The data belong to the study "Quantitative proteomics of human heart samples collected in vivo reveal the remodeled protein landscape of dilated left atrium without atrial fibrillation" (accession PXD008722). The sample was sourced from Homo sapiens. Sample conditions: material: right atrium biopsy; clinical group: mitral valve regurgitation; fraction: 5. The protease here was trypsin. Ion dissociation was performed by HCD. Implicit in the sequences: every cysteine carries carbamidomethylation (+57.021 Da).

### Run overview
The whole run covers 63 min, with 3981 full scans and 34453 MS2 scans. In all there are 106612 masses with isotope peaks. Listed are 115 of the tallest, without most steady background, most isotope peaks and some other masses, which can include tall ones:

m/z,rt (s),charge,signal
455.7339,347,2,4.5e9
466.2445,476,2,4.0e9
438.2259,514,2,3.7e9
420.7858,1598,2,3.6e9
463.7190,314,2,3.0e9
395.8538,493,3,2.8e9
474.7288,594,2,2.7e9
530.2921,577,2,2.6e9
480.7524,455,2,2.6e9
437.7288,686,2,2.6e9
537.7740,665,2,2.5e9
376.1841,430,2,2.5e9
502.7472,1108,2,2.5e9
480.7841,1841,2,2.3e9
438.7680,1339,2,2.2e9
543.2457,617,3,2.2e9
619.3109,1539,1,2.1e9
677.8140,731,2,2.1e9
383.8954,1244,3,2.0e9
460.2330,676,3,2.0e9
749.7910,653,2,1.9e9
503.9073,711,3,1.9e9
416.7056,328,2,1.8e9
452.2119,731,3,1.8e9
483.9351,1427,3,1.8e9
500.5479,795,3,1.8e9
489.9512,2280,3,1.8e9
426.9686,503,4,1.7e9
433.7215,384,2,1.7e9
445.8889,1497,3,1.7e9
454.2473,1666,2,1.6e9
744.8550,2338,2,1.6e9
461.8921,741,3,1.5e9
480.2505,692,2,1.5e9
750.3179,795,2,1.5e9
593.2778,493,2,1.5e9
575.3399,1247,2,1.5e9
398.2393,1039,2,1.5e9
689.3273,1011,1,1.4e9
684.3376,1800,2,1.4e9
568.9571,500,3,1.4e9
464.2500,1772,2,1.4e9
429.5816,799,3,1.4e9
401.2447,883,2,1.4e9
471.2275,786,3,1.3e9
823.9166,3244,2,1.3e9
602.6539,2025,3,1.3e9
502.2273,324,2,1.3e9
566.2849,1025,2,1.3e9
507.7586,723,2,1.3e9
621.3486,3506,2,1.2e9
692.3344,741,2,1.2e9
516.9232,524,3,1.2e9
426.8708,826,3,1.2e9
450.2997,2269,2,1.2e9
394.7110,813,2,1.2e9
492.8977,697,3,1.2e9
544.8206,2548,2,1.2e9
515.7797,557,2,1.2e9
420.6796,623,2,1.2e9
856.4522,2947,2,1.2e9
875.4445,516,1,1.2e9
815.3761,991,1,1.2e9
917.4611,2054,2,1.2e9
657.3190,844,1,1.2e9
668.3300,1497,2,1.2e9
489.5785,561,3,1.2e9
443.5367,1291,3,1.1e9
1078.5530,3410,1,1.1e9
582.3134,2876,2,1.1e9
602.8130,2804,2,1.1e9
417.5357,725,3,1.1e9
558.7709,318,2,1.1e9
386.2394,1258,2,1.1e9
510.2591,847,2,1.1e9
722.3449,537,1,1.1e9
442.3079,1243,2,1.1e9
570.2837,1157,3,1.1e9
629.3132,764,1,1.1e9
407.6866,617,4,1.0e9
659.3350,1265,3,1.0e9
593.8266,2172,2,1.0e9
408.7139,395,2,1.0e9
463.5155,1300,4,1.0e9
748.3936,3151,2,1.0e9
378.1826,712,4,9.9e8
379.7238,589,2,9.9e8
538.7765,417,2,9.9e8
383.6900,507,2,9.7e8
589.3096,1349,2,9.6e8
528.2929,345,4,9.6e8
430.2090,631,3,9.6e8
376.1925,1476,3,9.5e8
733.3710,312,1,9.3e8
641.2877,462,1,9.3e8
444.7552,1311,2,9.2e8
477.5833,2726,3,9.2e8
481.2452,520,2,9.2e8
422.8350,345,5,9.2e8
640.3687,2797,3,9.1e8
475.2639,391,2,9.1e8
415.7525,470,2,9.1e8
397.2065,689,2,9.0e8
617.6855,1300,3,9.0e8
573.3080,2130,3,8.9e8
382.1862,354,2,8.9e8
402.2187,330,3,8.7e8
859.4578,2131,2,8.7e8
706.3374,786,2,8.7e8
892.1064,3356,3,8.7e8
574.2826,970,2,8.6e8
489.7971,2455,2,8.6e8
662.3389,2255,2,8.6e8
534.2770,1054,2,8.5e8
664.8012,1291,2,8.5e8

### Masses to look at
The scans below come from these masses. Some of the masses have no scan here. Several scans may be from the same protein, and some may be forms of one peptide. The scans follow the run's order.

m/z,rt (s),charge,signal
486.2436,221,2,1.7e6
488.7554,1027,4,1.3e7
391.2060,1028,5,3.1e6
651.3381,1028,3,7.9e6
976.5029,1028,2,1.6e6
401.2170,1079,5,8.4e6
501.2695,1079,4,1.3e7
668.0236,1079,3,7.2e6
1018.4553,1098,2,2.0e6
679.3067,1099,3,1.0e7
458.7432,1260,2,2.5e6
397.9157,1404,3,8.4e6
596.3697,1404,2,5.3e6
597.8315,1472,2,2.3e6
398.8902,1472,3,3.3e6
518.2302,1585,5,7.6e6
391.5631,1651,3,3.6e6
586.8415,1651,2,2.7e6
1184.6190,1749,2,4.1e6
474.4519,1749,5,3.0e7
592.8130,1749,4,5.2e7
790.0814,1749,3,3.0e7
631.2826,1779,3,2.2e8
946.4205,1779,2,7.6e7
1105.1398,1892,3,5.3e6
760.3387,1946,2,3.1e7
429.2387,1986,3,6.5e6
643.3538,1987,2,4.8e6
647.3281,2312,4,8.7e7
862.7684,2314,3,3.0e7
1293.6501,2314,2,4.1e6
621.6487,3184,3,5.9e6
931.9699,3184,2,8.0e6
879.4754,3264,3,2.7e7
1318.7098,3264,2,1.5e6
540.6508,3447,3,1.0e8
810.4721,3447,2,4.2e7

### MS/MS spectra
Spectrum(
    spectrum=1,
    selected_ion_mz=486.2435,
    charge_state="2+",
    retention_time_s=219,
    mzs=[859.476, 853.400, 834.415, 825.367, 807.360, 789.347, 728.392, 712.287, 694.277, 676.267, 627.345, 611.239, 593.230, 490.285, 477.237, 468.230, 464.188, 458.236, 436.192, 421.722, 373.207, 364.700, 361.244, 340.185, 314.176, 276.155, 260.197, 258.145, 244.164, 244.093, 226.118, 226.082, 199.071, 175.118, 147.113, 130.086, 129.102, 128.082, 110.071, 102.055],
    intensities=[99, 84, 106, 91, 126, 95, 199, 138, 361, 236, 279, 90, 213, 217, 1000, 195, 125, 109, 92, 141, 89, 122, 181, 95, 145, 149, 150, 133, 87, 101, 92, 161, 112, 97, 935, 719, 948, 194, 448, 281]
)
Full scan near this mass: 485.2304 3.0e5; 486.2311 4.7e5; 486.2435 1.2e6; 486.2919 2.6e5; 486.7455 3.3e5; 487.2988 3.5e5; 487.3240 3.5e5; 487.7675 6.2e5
Peptide call: TENTHLEK, 0.55 or HSQLTEEK, 0.05 or TENHTLEK, 0.05
From: Sodium channel and clathrin linker 1 (SCLT1, Q96NL6), if the peptide is right
Annotated peaks for the first candidate: 477.24 is precursor-H2O^2, 129.10 is y1-H2O, 147.11 is y1, 130.09 is y1-NH3, 110.07 is Imm-H, 102.06 is Imm-E, 627.35 is y5, 226.08 is internal EN-H2O, 276.16 is y2, 314.18 is y5^2, 258.15 is y2-H2O, 807.36 is b7-H2O, 244.09 is internal EN, 825.37 is b7, 853.40 is y7-NH3

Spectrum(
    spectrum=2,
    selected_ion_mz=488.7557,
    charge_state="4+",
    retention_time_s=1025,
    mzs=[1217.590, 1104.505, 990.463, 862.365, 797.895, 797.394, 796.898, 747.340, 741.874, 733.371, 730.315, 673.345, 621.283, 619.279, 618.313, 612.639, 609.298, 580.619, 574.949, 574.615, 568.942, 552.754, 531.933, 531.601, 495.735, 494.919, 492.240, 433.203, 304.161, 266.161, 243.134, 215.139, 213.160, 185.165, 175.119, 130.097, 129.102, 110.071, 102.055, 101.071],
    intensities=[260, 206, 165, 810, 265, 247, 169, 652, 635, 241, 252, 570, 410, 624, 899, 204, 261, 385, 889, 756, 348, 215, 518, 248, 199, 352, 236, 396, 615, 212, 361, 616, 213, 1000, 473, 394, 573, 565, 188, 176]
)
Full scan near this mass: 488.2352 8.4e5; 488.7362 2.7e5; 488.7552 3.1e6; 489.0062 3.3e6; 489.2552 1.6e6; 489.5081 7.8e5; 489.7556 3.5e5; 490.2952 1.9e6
Peptide call: VLEQHKLNKDQWEER, 0.99
From: Moesin (MSN, P26038)
Annotated peaks: 185.17 is a2, 618.31 is y14^3, 862.37 is y6, 747.34 is y5, 741.87 is y11^2, 619.28 is y4, 215.14 is internal LE-CO, 304.16 is y2, 673.35 is y10^2, 110.07 is Imm-H, 175.12 is y1, 433.20 is y3, 580.62 is y13^3, 243.13 is internal LE, 494.92 is y11^3, 797.90 is y12-NH3^2 M+1, 609.30 is y9^2, 1217.59 is y9, 730.32 is y5-NH3, 797.39 is y12-NH3^2, 552.75 is y8^2, 213.16 is b2, 266.16 is internal HK, 1104.51 is y8, 495.74 is y7^2, 102.06 is Imm-E, 101.07 is Imm-Q, 796.90 is y12-H2O^2, 990.46 is y7

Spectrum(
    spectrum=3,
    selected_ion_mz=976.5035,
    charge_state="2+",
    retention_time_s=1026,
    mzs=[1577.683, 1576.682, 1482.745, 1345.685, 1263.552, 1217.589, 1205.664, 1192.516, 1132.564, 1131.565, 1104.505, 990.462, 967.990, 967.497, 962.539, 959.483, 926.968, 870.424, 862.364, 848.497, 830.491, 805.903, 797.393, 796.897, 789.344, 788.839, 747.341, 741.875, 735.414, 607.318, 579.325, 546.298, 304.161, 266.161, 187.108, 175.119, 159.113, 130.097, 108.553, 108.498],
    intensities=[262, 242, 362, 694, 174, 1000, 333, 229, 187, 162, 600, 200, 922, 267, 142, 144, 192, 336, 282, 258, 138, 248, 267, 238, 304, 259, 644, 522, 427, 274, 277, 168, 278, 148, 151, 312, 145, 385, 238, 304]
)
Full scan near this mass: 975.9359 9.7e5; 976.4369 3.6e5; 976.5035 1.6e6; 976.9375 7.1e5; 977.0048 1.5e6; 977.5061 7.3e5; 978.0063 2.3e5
The same neutral mass as scan 2, at another charge and at about the same time. The peaks in common include that scan's y1, y2, y5, y6, y7, y8, y9 and y11^2.
Peptide call: VLEQHKLNKDQWEER, 0.99
From: Moesin (MSN, P26038)
Annotated peaks: 1217.59 is y9, 967.99 is precursor-NH3^2, 1345.69 is y10, 747.34 is y5, 1104.51 is y8, 741.88 is y11^2, 735.41 is b6, 1482.75 is y11, 870.42 is y13^2, 1205.66 is b10, 175.12 is y1, 862.36 is y6, 304.16 is y2, 579.33 is a5, 607.32 is b5, 797.39 is y12-NH3^2, 967.50 is precursor-H2O^2, 848.50 is b7, 805.90 is y12^2, 796.90 is y12-H2O^2, 990.46 is y7, 926.97 is y14^2, 266.16 is internal HK, 962.54 is b8, 830.49 is b7-H2O

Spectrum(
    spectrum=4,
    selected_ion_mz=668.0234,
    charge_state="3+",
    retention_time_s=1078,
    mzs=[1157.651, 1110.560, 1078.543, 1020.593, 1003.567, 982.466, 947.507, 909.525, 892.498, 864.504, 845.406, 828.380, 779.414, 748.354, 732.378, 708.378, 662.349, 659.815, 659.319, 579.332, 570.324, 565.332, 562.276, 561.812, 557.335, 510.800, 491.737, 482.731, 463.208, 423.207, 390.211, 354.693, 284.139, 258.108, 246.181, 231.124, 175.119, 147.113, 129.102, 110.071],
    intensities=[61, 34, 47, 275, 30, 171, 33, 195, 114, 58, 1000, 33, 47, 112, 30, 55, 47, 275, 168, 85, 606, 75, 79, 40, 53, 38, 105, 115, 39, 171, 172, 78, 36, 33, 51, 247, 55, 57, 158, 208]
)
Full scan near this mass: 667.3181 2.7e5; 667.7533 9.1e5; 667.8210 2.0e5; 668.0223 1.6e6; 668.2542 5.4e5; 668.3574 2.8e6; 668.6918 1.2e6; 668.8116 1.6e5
Peptide call: RITAHEALKHPWVCQR, 0.99
From: Calcium/calmodulin-dependent protein kinase type II subunit beta (CAMK2B, Q13554)
Annotated peaks: 845.41 is y6, 570.32 is b10-H2O^2, 1020.59 is b9, 110.07 is Imm-H, 390.21 is b7^2, 423.21 is y6^2, 982.47 is y7, 892.50 is b8, 748.35 is y5, 491.74 is y7^2, 579.33 is b5, 562.28 is y4, 354.69 is b6^2, 1157.65 is b10, 864.50 is a8, 708.38 is b6, 175.12 is y1, 779.41 is b7, 662.35 is precursor-NH3^3, 463.21 is y3, 510.80 is b9^2, 284.14 is internal PW, 1110.56 is y8, 828.38 is y6-NH3, 1003.57 is b9-NH3

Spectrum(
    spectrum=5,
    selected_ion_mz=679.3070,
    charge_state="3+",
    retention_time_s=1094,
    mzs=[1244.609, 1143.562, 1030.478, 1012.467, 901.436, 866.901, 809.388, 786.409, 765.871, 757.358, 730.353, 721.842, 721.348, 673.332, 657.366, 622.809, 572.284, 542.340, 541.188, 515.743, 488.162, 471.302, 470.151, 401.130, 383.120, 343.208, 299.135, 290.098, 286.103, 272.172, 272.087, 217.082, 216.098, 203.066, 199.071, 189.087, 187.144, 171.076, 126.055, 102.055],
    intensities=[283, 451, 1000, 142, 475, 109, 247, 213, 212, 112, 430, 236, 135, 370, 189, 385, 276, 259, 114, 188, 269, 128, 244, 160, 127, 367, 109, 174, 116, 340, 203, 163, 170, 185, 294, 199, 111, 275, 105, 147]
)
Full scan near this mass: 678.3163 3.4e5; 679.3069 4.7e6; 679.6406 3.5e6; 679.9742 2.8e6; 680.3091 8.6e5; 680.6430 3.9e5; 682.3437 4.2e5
Peptide call: ESSDSANTTIEDEDAKAPR, 0.99
From: Calcium/calmodulin-dependent protein kinase type II subunit beta (CAMK2B, Q13554)
Annotated peaks: 1030.48 is y9, 901.44 is y8, 1143.56 is y10, 730.35 is y13^2, 622.81 is y11^2, 673.33 is y12^2, 343.21 is y3, 272.17 is y2, 199.07 is b2-H2O, 1244.61 is y11, 572.28 is y10^2, 488.16 is b5-H2O, 542.34 is y5, 809.39 is y15^2, 721.84 is y13-NH3^2, 786.41 is y7, 765.87 is y14^2, 272.09 is internal SSD-H2O, 189.09 is a2, 657.37 is y6, 515.74 is y9^2, 203.07 is internal SD, 290.10 is internal SSD, 216.10 is internal NT, 217.08 is b2, 401.13 is b4-H2O, 102.06 is a1, 1012.47 is y9-H2O, 721.35 is y13-H2O^2, 471.30 is y4, 286.10 is b3-H2O, 757.36 is y14-NH3^2, 866.90 is y16^2

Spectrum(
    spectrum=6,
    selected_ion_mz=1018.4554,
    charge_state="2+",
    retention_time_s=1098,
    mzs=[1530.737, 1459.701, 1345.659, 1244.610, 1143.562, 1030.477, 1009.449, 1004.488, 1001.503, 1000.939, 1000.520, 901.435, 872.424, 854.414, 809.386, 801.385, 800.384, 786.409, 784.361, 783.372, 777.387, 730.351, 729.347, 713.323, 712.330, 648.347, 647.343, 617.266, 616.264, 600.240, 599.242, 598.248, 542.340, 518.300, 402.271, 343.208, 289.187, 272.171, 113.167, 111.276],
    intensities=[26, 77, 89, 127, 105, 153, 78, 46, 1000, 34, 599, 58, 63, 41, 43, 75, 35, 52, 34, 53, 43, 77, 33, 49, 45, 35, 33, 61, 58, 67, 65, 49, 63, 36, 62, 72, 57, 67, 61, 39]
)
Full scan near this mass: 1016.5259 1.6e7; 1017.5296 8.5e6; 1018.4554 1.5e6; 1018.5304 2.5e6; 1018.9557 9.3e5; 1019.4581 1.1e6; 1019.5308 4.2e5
Same neutral mass as scan 5, in a different charge state and at about the same time. Shared peaks include that scan's y5, y7, y8, y9, y10, y11, y13^2 and y15^2.
Peptide call: ESSDSANTTIEDEDAKAPR, 0.99
From: Calcium/calmodulin-dependent protein kinase type II subunit beta (CAMK2B, Q13554)
Annotated peaks: 1030.48 is y9, 1244.61 is y11, 1143.56 is y10, 1345.66 is y12, 1009.45 is precursor-H2O^2, 1459.70 is y13, 730.35 is y13^2, 343.21 is y3, 272.17 is y2, 542.34 is y5, 901.44 is y8, 786.41 is y7, 809.39 is y15^2, 800.38 is y15-H2O^2, 1530.74 is y14

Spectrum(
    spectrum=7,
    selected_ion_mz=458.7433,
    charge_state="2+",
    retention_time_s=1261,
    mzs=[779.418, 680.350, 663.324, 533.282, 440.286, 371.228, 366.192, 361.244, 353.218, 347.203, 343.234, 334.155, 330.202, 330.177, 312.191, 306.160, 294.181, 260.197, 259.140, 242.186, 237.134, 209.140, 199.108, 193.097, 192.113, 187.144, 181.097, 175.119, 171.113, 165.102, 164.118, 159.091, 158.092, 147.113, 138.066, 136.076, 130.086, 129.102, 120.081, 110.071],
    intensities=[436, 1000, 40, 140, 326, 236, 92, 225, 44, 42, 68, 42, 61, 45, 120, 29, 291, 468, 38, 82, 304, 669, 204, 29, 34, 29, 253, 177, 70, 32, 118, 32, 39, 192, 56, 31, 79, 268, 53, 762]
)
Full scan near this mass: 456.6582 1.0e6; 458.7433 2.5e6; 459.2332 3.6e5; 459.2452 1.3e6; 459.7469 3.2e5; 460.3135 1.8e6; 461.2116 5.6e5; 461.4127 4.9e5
Peptide call: HVFWATR, 0.99
From: Polyprenol dehydrogenase (DHRSX, Q8N5I4)
Annotated peaks: 680.35 is y5, 110.07 is Imm-H, 209.14 is a2, 779.42 is y6, 237.13 is b2, 175.12 is y1, 533.28 is y4, 366.19 is b3-H2O, 120.08 is Imm-F, 330.18 is y3-NH3, 347.20 is y3, 334.16 is internal FW, 663.32 is y5-NH3, 158.09 is y1-NH3, 259.14 is y2-NH3, 159.09 is Imm-W, 306.16 is internal FW-CO

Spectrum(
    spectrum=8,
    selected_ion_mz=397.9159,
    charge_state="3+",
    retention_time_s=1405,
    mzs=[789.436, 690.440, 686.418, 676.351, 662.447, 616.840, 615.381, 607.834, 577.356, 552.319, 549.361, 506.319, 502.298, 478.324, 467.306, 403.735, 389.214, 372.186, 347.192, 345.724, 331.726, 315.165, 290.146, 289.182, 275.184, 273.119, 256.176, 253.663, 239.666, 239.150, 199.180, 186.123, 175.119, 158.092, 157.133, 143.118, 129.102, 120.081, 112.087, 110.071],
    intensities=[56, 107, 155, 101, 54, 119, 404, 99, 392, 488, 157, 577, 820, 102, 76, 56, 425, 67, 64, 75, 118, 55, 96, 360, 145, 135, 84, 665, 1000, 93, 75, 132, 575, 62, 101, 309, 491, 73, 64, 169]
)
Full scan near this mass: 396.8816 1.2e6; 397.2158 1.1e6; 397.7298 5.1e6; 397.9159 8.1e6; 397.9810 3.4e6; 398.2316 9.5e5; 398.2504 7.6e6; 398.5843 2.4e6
Peptide call: VRIHALLVDR, 0.99
From: Sarcalumenin (SRL, Q86TD4)
Annotated peaks: 502.30 is y4, 253.66 is b4^2, 506.32 is b4, 175.12 is y1, 389.21 is y3, 615.38 is y5, 577.36 is b5, 289.18 is b5^2, 110.07 is Imm-H, 549.36 is a5, 686.42 is y6, 273.12 is y2-NH3, 690.44 is b6, 478.32 is a4, 290.15 is y2, 239.15 is b2-NH3, 256.18 is b2, 345.72 is b6^2, 120.08 is b2-NH3^2, 372.19 is y3-NH3, 112.09 is Imm-R-NH3, 158.09 is y1-NH3, 662.45 is a6

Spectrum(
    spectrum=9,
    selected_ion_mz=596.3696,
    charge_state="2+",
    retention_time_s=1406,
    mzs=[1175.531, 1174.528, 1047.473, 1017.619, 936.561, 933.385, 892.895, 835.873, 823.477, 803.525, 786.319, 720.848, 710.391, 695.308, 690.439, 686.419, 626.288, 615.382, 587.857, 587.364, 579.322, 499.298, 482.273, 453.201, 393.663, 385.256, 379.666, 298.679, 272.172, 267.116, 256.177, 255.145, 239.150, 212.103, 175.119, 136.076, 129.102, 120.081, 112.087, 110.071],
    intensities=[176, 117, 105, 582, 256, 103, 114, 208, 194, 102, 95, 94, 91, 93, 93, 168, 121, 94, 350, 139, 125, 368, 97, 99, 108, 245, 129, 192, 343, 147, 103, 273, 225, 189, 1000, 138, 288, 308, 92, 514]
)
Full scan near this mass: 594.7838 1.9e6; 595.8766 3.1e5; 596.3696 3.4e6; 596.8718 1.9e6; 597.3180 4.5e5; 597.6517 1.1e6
The same neutral mass as scan 8, in a different charge state and at about the same time. Recurring here: that scan's b2, b6, y1, y5 and y6.
Peptide call: VRIHALLVDR, 0.99
From: Sarcalumenin (SRL, Q86TD4)
Annotated peaks: 175.12 is y1, 1017.62 is b9, 110.07 is Imm-H, 587.86 is precursor-NH3^2, 936.56 is y8, 239.15 is b2-NH3, 823.48 is y7, 686.42 is y6, 587.36 is precursor-H2O^2, 256.18 is b2, 803.53 is b7, 615.38 is y5, 690.44 is b6, 112.09 is Imm-R-NH3

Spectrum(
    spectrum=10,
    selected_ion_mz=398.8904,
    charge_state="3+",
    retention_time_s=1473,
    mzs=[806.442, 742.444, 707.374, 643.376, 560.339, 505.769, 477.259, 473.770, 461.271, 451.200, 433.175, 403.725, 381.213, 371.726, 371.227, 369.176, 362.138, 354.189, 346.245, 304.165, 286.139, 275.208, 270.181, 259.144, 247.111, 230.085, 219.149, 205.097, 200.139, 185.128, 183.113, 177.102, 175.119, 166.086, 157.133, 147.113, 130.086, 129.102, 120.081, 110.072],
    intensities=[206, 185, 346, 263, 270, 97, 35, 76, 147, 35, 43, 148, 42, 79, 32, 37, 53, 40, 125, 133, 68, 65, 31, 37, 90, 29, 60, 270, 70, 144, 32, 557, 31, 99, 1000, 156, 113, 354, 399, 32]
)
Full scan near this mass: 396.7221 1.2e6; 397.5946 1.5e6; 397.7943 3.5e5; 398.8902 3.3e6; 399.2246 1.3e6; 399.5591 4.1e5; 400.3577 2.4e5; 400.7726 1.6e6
Peptide call: AIGFVM[Oxidation]VDAKK, 0.99
From: Calsequestrin-2 (CASQ2, O14958)
Annotated peaks: 157.13 is a2, 177.10 is internal GF-CO, 120.08 is Imm-F, 129.10 is y1-H2O, 707.37 is y6, 205.10 is internal GF, 560.34 is y5, 643.38 is y6-CH4SO, 806.44 is y7, 742.44 is y7-CH4SO, 147.11 is y1, 403.73 is y7^2, 461.27 is y4, 185.13 is b2, 304.17 is internal GFV, 346.25 is y3, 130.09 is y1-NH3, 505.77 is y9^2, 247.11 is internal VM[Oxidation], 371.73 is y7-CH4SO^2, 473.77 is y9-CH4SO^2, 200.14 is internal AK, 286.14 is internal VDA, 275.21 is y2, 362.14 is internal M[Oxidation]VD, 433.18 is internal M[Oxidation]VDA, 354.19 is y6^2, 477.26 is y8^2, 451.20 is internal GFVM[Oxidation]

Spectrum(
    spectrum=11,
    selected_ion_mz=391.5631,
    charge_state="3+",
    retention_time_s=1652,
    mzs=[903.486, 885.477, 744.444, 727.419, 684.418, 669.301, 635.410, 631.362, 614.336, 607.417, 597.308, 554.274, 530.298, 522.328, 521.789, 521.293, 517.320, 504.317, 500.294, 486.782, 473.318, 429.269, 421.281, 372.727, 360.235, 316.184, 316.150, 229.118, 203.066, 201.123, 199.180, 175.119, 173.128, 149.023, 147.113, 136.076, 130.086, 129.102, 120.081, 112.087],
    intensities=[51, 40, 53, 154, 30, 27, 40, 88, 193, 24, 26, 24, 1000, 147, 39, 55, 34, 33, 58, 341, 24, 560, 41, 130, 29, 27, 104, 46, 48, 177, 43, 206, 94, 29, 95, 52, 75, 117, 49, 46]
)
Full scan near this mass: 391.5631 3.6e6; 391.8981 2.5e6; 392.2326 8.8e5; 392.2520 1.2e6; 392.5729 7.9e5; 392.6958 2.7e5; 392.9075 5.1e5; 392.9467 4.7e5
Peptide call: ISDILNSVRR, 0.99
From: Calcium/calmodulin-dependent protein kinase type II subunit beta (CAMK2B, Q13554)
Annotated peaks: 530.30 is y9^2, 429.27 is y7^2, 486.78 is y8^2, 175.12 is y1, 614.34 is y5-NH3, 201.12 is b2, 727.42 is y6-NH3, 372.73 is y6^2, 316.15 is b3, 173.13 is a2, 631.36 is y5, 500.29 is y4-NH3, 521.29 is y9-H2O^2, 744.44 is y6, 203.07 is internal SD, 112.09 is Imm-R-NH3, 229.12 is internal DI, 521.79 is y9-NH3^2, 517.32 is y4, 316.18 is y5^2

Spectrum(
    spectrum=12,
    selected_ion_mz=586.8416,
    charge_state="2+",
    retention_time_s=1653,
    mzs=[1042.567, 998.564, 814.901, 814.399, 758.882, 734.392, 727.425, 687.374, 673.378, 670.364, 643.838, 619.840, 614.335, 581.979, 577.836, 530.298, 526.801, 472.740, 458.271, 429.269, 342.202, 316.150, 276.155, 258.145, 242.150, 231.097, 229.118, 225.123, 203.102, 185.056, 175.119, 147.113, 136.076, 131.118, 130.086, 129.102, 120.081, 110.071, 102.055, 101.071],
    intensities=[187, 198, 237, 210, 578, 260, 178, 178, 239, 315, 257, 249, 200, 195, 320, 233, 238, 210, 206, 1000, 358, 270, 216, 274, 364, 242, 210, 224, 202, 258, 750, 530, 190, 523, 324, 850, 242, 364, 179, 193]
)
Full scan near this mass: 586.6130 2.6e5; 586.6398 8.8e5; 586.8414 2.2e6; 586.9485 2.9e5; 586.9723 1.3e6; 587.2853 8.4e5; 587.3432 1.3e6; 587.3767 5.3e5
Same neutral mass as scan 11, in a different charge state and at about the same time. Shared peaks include that scan's b3, y1, y7^2 and y9^2.
Peptide call: ISDILNSVRR, 0.90
From: Calcium/calmodulin-dependent protein kinase type II subunit beta (CAMK2B, Q13554)
Annotated peaks: 429.27 is y7^2, 175.12 is y1, 342.20 is internal DIL, 577.84 is precursor-H2O^2, 316.15 is b3, 530.30 is y9^2, 614.34 is y5-NH3, 998.56 is b9, 1042.57 is y9-NH3, 727.43 is y6-NH3

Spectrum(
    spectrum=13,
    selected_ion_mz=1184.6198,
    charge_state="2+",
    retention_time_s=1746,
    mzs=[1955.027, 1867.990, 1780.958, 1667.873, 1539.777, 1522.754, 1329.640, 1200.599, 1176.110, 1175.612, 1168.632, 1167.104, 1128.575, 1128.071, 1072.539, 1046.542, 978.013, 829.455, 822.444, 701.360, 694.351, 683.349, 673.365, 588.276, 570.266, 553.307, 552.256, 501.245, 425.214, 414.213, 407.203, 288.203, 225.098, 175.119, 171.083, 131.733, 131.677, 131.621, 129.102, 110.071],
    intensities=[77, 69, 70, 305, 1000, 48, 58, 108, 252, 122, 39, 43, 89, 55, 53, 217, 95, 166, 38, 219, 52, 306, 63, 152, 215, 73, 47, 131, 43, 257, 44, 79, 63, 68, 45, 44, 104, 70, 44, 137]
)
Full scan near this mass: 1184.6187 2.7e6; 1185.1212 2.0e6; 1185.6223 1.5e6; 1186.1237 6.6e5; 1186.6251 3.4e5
Peptide call: IYHSSIKPLEQSYKYNELR, 0.99
From: Sarcalumenin (SRL, Q86TD4)
Annotated peaks: 1539.78 is y12, 683.35 is b6-H2O, 1667.87 is y13, 414.21 is b3, 1176.11 is precursor-NH3^2, 701.36 is b6, 1046.54 is y17^2, 570.27 is b5-H2O, 829.46 is b7, 588.28 is b5, 110.07 is Imm-H, 501.25 is b4, 1175.61 is precursor-H2O^2, 1200.60 is y9, 978.01 is y16^2, 1128.58 is y18^2 M+1, 288.20 is y2, 1955.03 is y16, 1780.96 is y14, 1867.99 is y15, 175.12 is y1, 673.37 is a6, 225.10 is internal HS, 1329.64 is y10, 1128.07 is y18^2, 1072.54 is y8, 694.35 is y5, 1522.75 is y12-NH3, 425.21 is internal HSSI, 1168.63 is b10, 822.44 is y6

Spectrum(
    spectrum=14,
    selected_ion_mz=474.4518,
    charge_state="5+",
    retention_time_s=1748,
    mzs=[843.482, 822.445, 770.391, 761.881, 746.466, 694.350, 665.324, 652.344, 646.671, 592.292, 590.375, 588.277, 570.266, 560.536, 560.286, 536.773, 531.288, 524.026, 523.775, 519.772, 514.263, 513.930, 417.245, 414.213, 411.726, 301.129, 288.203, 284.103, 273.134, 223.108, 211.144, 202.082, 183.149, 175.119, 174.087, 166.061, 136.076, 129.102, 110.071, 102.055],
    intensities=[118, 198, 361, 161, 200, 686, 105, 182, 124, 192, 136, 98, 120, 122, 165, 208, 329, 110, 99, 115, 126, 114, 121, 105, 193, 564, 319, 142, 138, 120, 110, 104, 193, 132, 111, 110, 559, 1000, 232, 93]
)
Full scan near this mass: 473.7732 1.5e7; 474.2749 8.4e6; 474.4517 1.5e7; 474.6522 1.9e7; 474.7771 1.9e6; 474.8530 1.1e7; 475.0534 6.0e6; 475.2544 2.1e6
Same neutral mass as scan 13, at another charge and at about the same time. Recurring here: that scan's b3, b5, y1, y2, y5 and y6.
Peptide call: IYHSSIKPLEQSYKYNELR, 0.99
From: Sarcalumenin (SRL, Q86TD4)
Annotated peaks: 694.35 is y5, 301.13 is internal YH, 136.08 is Imm-Y, 770.39 is y12^2, 531.29 is y4, 288.20 is y2, 110.07 is Imm-H, 536.77 is y8^2, 822.45 is y6, 183.15 is internal PL-CO, 411.73 is y6^2, 592.29 is y9-NH3^2, 652.34 is y16^3, 560.29 is a5, 761.88 is y12-NH3^2, 273.13 is internal YH-CO, 175.12 is y1, 514.26 is y4-NH3, 417.25 is y3, 570.27 is b5-H2O, 513.93 is y12^3, 211.14 is internal PL, 665.32 is y10^2, 414.21 is b3, 588.28 is b5, 102.06 is Imm-E

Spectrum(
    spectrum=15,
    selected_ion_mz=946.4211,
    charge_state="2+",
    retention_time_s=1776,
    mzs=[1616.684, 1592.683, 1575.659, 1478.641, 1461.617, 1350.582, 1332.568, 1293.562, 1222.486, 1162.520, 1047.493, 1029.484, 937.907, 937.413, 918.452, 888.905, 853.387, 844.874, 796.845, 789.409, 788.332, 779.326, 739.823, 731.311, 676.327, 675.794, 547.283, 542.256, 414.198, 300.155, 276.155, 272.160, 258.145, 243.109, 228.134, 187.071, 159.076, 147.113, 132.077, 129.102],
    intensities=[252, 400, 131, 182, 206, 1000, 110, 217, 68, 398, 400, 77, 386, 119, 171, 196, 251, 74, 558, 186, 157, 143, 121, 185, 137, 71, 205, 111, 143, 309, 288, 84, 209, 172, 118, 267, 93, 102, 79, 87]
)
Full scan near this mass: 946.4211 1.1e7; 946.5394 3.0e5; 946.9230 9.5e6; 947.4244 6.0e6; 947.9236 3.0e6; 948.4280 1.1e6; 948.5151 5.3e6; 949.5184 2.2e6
Peptide call: DAINQGMDEELERDEK, 0.99
From: Pyruvate dehydrogenase E1 component subunit beta, mitochondrial (PDHB, P11177)
Annotated peaks: 1350.58 is y11, 796.85 is y13^2, 1047.49 is y8, 1592.68 is y13, 1162.52 is y9, 937.91 is precursor-NH3^2, 300.16 is b3, 276.16 is y2, 187.07 is b2, 1616.68 is b14, 853.39 is y14^2, 1293.56 is y10, 258.15 is y2-H2O, 1461.62 is y12-NH3, 547.28 is y4, 888.91 is y15^2, 789.41 is y6, 731.31 is y12-NH3^2, 1478.64 is y12, 243.11 is internal NQ, 918.45 is y7, 788.33 is y13-NH3^2, 414.20 is b4, 676.33 is y5, 1575.66 is y13-NH3, 739.82 is y12^2, 937.41 is precursor-H2O^2, 228.13 is internal IN, 542.26 is b5, 1332.57 is y11-H2O, 147.11 is y1, 159.08 is a2, 129.10 is y1-H2O, 272.16 is a3, 1029.48 is y8-H2O, 844.87 is y14-NH3^2, 675.79 is y11^2

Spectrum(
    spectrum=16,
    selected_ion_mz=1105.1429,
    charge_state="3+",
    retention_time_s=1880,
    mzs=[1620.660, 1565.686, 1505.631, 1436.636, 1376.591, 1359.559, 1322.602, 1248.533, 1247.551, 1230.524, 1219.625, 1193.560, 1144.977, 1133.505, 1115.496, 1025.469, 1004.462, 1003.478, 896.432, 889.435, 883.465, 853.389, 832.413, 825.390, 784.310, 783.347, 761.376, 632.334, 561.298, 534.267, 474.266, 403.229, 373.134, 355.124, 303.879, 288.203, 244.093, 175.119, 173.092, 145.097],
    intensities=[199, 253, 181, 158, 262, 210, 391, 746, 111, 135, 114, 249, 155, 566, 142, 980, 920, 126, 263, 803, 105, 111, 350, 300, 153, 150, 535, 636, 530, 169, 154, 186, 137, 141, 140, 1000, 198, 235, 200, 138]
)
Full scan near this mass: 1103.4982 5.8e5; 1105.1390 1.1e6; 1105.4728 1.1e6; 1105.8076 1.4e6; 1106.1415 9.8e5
Peptide call: TAMSTPHVAEPAENEQDEQDEN[Deamidated]GAEASADLR, 0.99
From: Moesin (MSN, P26038)
Annotated peaks: 288.20 is y2, 1025.47 is b10, 1004.46 is y10, 889.44 is y9, 1248.53 is y12, 632.33 is y6, 1133.51 is y11, 761.38 is y7, 561.30 is y5, 1322.60 is b13, 832.41 is y8, 825.39 is b8, 896.43 is b9, 1376.59 is y13, 1565.69 is b15, 1193.56 is b12, 175.12 is y1, 1359.56 is y13-NH3, 173.09 is b2, 1620.66 is y15, 244.09 is internal EN, 403.23 is y3, 1505.63 is y14, 534.27 is internal PHVAE, 1436.64 is b14, 1144.98 is y21^2, 474.27 is y4, 783.35 is b15^2, 1115.50 is y11-H2O, 355.12 is internal ENE-H2O, 145.10 is a2, 373.13 is internal ENE, 1230.52 is y12-H2O

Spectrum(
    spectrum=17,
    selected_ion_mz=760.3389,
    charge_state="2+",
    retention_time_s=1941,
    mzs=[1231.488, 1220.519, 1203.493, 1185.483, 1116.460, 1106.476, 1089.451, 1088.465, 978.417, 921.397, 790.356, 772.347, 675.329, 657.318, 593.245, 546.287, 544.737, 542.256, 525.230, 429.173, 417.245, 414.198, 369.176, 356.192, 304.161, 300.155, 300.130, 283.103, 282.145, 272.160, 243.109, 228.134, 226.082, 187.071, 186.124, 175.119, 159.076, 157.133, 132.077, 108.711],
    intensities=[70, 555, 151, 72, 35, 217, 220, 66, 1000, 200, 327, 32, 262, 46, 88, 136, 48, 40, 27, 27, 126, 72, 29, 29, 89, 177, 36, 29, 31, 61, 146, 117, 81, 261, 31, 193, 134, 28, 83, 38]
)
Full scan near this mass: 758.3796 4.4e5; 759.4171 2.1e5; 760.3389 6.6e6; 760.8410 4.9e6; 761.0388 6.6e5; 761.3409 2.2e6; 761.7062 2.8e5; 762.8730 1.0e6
Relative to scan 15, the neutral mass is about 372.16 Da lighter. Shared peaks include scan 15's b2, b3, b4 and b5. Shifted by that mass: scan 15's y4 to 175.12 (y1 here), y5 to 304.16 (y2 here), y6 to 417.25 (y3 here), y7 to 546.29 (y4 here), y8 to 675.33 (y5 here).
Peptide call: DAINQGMDEELER, 0.99
From: Pyruvate dehydrogenase E1 component subunit beta, mitochondrial (PDHB, P11177)
Annotated peaks: 978.42 is y8, 1220.52 is y10, 790.36 is y6, 675.33 is y5, 187.07 is b2, 1089.45 is y9-NH3, 1106.48 is y9, 921.40 is y7, 175.12 is y1, 300.16 is b3, 1203.49 is y10-NH3, 243.11 is internal NQ, 546.29 is y4, 159.08 is a2, 417.25 is y3, 228.13 is internal IN, 304.16 is y2, 414.20 is b4, 1088.47 is y9-H2O, 272.16 is a3, 544.74 is y9-H2O^2, 657.32 is y5-H2O, 542.26 is b5, 300.13 is internal NQG, 772.35 is y6-H2O, 282.15 is b3-H2O, 356.19 is internal INQ, 525.23 is b5-NH3

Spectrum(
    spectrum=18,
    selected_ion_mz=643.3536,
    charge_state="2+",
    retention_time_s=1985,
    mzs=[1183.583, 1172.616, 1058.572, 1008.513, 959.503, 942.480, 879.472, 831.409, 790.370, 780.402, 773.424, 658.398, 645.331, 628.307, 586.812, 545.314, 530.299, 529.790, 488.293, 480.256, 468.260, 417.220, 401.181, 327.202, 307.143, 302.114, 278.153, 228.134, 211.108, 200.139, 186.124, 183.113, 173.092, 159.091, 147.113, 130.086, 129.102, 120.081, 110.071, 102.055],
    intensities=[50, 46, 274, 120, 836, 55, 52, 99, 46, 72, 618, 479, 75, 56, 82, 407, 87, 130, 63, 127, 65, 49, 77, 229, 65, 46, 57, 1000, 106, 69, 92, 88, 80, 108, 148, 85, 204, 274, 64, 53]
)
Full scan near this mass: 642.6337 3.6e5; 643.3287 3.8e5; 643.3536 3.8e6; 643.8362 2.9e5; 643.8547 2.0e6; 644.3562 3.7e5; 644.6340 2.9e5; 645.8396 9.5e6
Peptide call: LNVWDIGGQRK, 0.99
From: ADP-ribosylation factor-like protein 3 (ARL3, P36405)
Annotated peaks: 228.13 is b2, 959.50 is y8, 773.42 is y7, 658.40 is y6, 545.31 is y5, 1058.57 is y9, 327.20 is b3, 129.10 is y1-H2O, 147.11 is y1, 529.79 is y9^2, 480.26 is y8^2, 159.09 is Imm-W, 211.11 is b2-NH3, 130.09 is y1-NH3, 586.81 is y10^2, 401.18 is internal VWD, 780.40 is b7-H2O, 200.14 is a2, 488.29 is y4, 628.31 is b5, 942.48 is y8-NH3, 302.11 is internal WD, 1172.62 is y10

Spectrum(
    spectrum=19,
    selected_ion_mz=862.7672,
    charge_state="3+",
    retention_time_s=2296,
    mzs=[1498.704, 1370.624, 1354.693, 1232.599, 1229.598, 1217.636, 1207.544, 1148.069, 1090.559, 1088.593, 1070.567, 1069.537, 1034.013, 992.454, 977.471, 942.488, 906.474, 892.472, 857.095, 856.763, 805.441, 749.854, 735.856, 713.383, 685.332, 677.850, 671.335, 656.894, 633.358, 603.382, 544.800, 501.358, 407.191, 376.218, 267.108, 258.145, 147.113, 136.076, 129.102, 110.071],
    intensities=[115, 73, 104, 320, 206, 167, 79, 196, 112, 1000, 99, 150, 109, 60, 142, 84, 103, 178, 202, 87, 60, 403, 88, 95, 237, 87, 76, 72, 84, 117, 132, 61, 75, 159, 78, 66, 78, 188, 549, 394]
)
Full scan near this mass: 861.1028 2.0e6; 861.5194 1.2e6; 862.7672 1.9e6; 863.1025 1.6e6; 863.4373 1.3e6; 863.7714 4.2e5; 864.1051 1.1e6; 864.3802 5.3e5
Peptide call: KYDLLCLYYHEPVSSDKVTQK, 0.99
From: Calsequestrin-2 (CASQ2, O14958)
Annotated peaks: 1088.59 is y10, 129.10 is y1-H2O, 749.85 is b11^2, 110.07 is Imm-H, 1232.60 is b9, 685.33 is b10^2, 1229.60 is y20^2, 857.10 is precursor-NH3^3, 1148.07 is y19^2, 136.08 is Imm-Y, 892.47 is y8, 1217.64 is y11, 376.22 is y3, 1069.54 is b8, 977.47 is y16^2, 544.80 is y10^2, 603.38 is y5, 1498.70 is b11, 1090.56 is y18^2, 1034.01 is y17^2, 1354.69 is y12, 906.47 is b7, 677.85 is y12^2, 856.76 is precursor-H2O^3, 633.36 is b5, 267.11 is internal HE, 147.11 is y1, 407.19 is b3, 258.15 is y2-NH3, 805.44 is y7, 992.45 is b16^2

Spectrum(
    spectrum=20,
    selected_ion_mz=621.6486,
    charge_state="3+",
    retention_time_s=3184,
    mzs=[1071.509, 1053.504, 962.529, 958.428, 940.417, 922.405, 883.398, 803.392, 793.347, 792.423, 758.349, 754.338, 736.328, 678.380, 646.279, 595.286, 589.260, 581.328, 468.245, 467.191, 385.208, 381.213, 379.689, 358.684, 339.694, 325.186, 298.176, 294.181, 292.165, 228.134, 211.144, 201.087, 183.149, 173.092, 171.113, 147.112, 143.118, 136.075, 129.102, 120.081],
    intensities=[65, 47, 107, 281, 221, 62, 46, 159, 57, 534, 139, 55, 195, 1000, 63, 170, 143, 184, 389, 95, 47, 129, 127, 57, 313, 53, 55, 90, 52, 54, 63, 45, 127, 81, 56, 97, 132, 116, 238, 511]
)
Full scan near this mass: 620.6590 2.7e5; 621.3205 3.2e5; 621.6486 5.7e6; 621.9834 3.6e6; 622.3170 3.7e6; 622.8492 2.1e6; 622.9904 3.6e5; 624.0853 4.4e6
Peptide call: EAYKDFFGINPISSFK, 0.99
From: Sarcalumenin (SRL, Q86TD4)
Annotated peaks: 678.38 is y6, 792.42 is y7, 120.08 is Imm-F, 468.25 is y4, 339.69 is y6^2, 958.43 is b8, 129.10 is y1-H2O, 940.42 is b8-H2O, 736.33 is b6-H2O, 581.33 is y5, 589.26 is b5-H2O, 143.12 is internal GI-CO, 381.21 is y3, 183.15 is internal PI-CO, 136.08 is Imm-Y, 962.53 is y9, 147.11 is y1, 467.19 is internal DFFG, 294.18 is y2, 173.09 is a2, 1071.51 is b9, 211.14 is internal PI, 171.11 is internal GI, 754.34 is b6, 298.18 is internal PIS, 228.13 is internal IN, 325.19 is internal INP, 292.17 is internal YK, 1053.50 is b9-H2O, 385.21 is internal PISS, 883.40 is b7-H2O, 201.09 is b2

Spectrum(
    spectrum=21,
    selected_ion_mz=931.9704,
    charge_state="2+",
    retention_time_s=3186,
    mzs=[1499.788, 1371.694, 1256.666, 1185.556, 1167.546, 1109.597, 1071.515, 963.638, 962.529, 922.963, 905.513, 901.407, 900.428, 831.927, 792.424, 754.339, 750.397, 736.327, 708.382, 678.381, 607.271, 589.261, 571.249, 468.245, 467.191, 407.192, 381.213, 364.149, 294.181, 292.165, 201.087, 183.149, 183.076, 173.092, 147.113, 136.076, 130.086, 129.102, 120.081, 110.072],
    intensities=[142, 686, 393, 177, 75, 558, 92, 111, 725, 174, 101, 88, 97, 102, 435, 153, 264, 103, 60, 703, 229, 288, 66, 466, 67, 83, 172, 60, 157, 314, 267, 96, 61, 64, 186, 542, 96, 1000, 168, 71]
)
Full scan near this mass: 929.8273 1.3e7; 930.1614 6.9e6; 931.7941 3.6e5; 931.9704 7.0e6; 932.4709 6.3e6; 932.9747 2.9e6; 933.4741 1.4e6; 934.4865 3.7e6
Same neutral mass as scan 20, at another charge and at about the same time. Shared peaks include that scan's b9, y1, y2, y3, y4, y6, y7 and y9.
Peptide call: EAYKDFFGINPISSFK, 0.99
From: Sarcalumenin (SRL, Q86TD4)
Annotated peaks: 129.10 is y1-H2O, 962.53 is y9, 678.38 is y6, 1371.69 is y12, 1109.60 is y10, 136.08 is Imm-Y, 468.25 is y4, 792.42 is y7, 1256.67 is y11, 292.17 is internal YK, 589.26 is b5-H2O, 201.09 is b2, 750.40 is y13^2, 607.27 is b5, 147.11 is y1, 1185.56 is b10, 922.96 is precursor-H2O^2, 381.21 is y3, 120.08 is Imm-F, 294.18 is y2, 754.34 is b6, 1499.79 is y13, 736.33 is b6-H2O, 831.93 is y14^2, 905.51 is y8, 130.09 is y1-NH3, 1071.52 is b9, 901.41 is b7, 407.19 is internal YKD, 1167.55 is b10-H2O, 467.19 is internal DFFG, 173.09 is a2, 183.08 is b2-H2O, 364.15 is b3

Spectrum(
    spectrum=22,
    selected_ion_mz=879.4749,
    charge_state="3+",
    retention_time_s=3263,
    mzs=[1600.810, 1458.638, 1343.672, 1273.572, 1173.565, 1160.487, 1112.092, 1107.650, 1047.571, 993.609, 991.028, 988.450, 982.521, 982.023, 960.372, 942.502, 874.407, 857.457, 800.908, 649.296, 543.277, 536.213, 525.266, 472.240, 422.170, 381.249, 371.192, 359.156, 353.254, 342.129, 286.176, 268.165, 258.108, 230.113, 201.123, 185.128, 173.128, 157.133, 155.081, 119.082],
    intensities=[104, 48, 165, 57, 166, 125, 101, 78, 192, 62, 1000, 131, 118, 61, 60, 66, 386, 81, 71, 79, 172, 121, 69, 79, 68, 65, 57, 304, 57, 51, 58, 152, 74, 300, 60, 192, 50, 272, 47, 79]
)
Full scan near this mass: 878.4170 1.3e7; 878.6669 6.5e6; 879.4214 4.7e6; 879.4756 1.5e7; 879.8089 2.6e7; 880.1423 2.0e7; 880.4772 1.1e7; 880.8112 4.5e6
Peptide call: AITQELPGLLGSLGLGKNPGALNCDK, 0.99
From: Sarcalumenin (SRL, Q86TD4)
Annotated peaks: 991.03 is y20^2, 874.41 is y8, 359.16 is internal TQE, 230.11 is internal TQ, 157.13 is a2, 1047.57 is y21^2, 185.13 is b2, 543.28 is b5, 1173.57 is y11, 1343.67 is y13, 268.17 is b3-H2O, 988.45 is y9, 536.21 is y4, 982.52 is y20-NH3^2, 1600.81 is y16, 1112.09 is y22^2, 857.46 is y17^2, 472.24 is internal ITQE, 649.30 is y5, 258.11 is internal QE, 800.91 is y16^2, 525.27 is b5-H2O, 422.17 is y3, 942.50 is y19^2, 381.25 is internal LPGL, 982.02 is y20-H2O^2, 201.12 is internal SL, 286.18 is b3, 371.19 is internal QEL, 173.13 is internal SL-CO, 155.08 is internal PG

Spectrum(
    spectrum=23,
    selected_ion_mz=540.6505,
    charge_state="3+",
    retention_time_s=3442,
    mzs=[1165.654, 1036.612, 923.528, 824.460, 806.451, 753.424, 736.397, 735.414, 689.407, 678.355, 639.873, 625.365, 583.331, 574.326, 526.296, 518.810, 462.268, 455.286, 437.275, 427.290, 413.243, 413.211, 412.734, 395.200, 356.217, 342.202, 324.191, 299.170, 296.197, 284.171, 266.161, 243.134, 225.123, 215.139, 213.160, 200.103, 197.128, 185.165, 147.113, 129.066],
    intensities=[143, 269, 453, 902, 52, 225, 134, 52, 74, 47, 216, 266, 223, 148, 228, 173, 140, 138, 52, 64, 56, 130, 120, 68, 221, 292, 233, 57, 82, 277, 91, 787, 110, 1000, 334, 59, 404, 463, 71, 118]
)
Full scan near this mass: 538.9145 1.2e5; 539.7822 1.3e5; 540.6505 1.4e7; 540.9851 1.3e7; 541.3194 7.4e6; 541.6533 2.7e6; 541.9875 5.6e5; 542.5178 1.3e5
Peptide call: EIVLELVAQVLEHK, 0.99
From: Calsequestrin-2 (CASQ2, O14958)
Annotated peaks: 215.14 is a2, 824.46 is y7, 243.13 is b2, 185.17 is internal IV-CO, 923.53 is y8, 213.16 is internal IV, 342.20 is b3, 284.17 is y2, 1036.61 is y9, 625.37 is y5, 324.19 is b3-H2O, 526.30 is y4, 753.42 is y6, 583.33 is y10^2, 356.22 is internal LEL, 639.87 is y11^2, 518.81 is y9^2, 574.33 is y10-H2O^2, 1165.65 is y10, 462.27 is y8^2, 455.29 is b4, 736.40 is y6-NH3, 413.21 is y3, 412.73 is y7^2, 225.12 is b2-H2O, 266.16 is y2-H2O, 689.41 is y12^2, 147.11 is y1, 395.20 is y3-H2O, 427.29 is a4, 200.10 is internal AQ, 299.17 is internal VAQ, 735.41 is y6-H2O, 806.45 is y7-H2O, 437.28 is b4-H2O

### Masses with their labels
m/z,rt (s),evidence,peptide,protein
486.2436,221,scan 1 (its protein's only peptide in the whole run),TENTHLEK (uncertain),"SCLT1, if the peptide is right (rests on one peptide)"
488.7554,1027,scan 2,VLEQHKLNKDQWEER,MSN
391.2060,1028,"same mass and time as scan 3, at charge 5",VLEQHKLNKDQWEER,MSN
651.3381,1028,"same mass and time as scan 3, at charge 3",VLEQHKLNKDQWEER,MSN
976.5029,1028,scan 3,VLEQHKLNKDQWEER,MSN
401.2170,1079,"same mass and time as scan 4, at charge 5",RITAHEALKHPWVCQR,CAMK2B
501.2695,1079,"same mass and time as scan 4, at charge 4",RITAHEALKHPWVCQR,CAMK2B
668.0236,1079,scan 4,RITAHEALKHPWVCQR,CAMK2B
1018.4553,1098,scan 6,ESSDSANTTIEDEDAKAPR,CAMK2B
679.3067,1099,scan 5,ESSDSANTTIEDEDAKAPR,CAMK2B
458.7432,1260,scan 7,HVFWATR,DHRSX
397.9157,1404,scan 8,VRIHALLVDR,SRL
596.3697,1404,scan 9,VRIHALLVDR,SRL
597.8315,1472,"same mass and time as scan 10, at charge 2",AIGFVM[Oxidation]VDAKK,CASQ2
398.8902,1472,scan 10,AIGFVM[Oxidation]VDAKK,CASQ2
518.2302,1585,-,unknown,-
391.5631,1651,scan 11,ISDILNSVRR,CAMK2B
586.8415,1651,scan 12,ISDILNSVRR,CAMK2B
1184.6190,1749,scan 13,IYHSSIKPLEQSYKYNELR,SRL
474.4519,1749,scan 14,IYHSSIKPLEQSYKYNELR,SRL
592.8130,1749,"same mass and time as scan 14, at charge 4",IYHSSIKPLEQSYKYNELR,SRL
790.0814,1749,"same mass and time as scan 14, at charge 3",IYHSSIKPLEQSYKYNELR,SRL
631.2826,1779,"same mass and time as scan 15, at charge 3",DAINQGMDEELERDEK,PDHB
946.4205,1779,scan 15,DAINQGMDEELERDEK,PDHB
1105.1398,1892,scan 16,TAMSTPHVAEPAENEQDEQDEN[Deamidated]GAEASADLR,MSN
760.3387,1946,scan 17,DAINQGMDEELER,PDHB
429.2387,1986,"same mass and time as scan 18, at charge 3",LNVWDIGGQRK,ARL3
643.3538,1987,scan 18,LNVWDIGGQRK,ARL3
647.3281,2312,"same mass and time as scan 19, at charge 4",KYDLLCLYYHEPVSSDKVTQK,CASQ2
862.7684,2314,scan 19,KYDLLCLYYHEPVSSDKVTQK,CASQ2
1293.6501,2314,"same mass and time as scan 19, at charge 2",KYDLLCLYYHEPVSSDKVTQK,CASQ2
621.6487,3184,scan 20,EAYKDFFGINPISSFK,SRL
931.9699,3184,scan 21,EAYKDFFGINPISSFK,SRL
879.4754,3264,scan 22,AITQELPGLLGSLGLGKNPGALNCDK,SRL
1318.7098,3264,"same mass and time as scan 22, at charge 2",AITQELPGLLGSLGLGKNPGALNCDK,SRL
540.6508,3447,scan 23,EIVLELVAQVLEHK,CASQ2
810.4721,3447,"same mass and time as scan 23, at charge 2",EIVLELVAQVLEHK,CASQ2

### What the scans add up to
- Scans 2, 3 and 16: 2 peptides of Moesin (MSN, P26038). These scans cover residues 157-171 and 465-495 of its 577 residues.
- Scans 4, 5, 6, 11 and 12: 3 peptides of Calcium/calmodulin-dependent protein kinase type II subunit beta (CAMK2B, Q13554). These scans cover residues 260-275, 393-411 and 450-459 of its 666 residues.
- Scans 8, 9, 13, 14, 20, 21 and 22: 4 peptides of Sarcalumenin (SRL, Q86TD4). These scans cover residues 63-81, 340-349, 399-414 and 434-459 of its 473 residues.
- Scans 10, 19 and 23: 3 peptides of Calsequestrin-2 (CASQ2, O14958). These scans cover residues 48-68 and 74-98 of its 399 residues.
- Scans 15 and 17: 2 peptides of Pyruvate dehydrogenase E1 component subunit beta, mitochondrial (PDHB, P11177). These scans cover residues 37-52 of its 359 residues.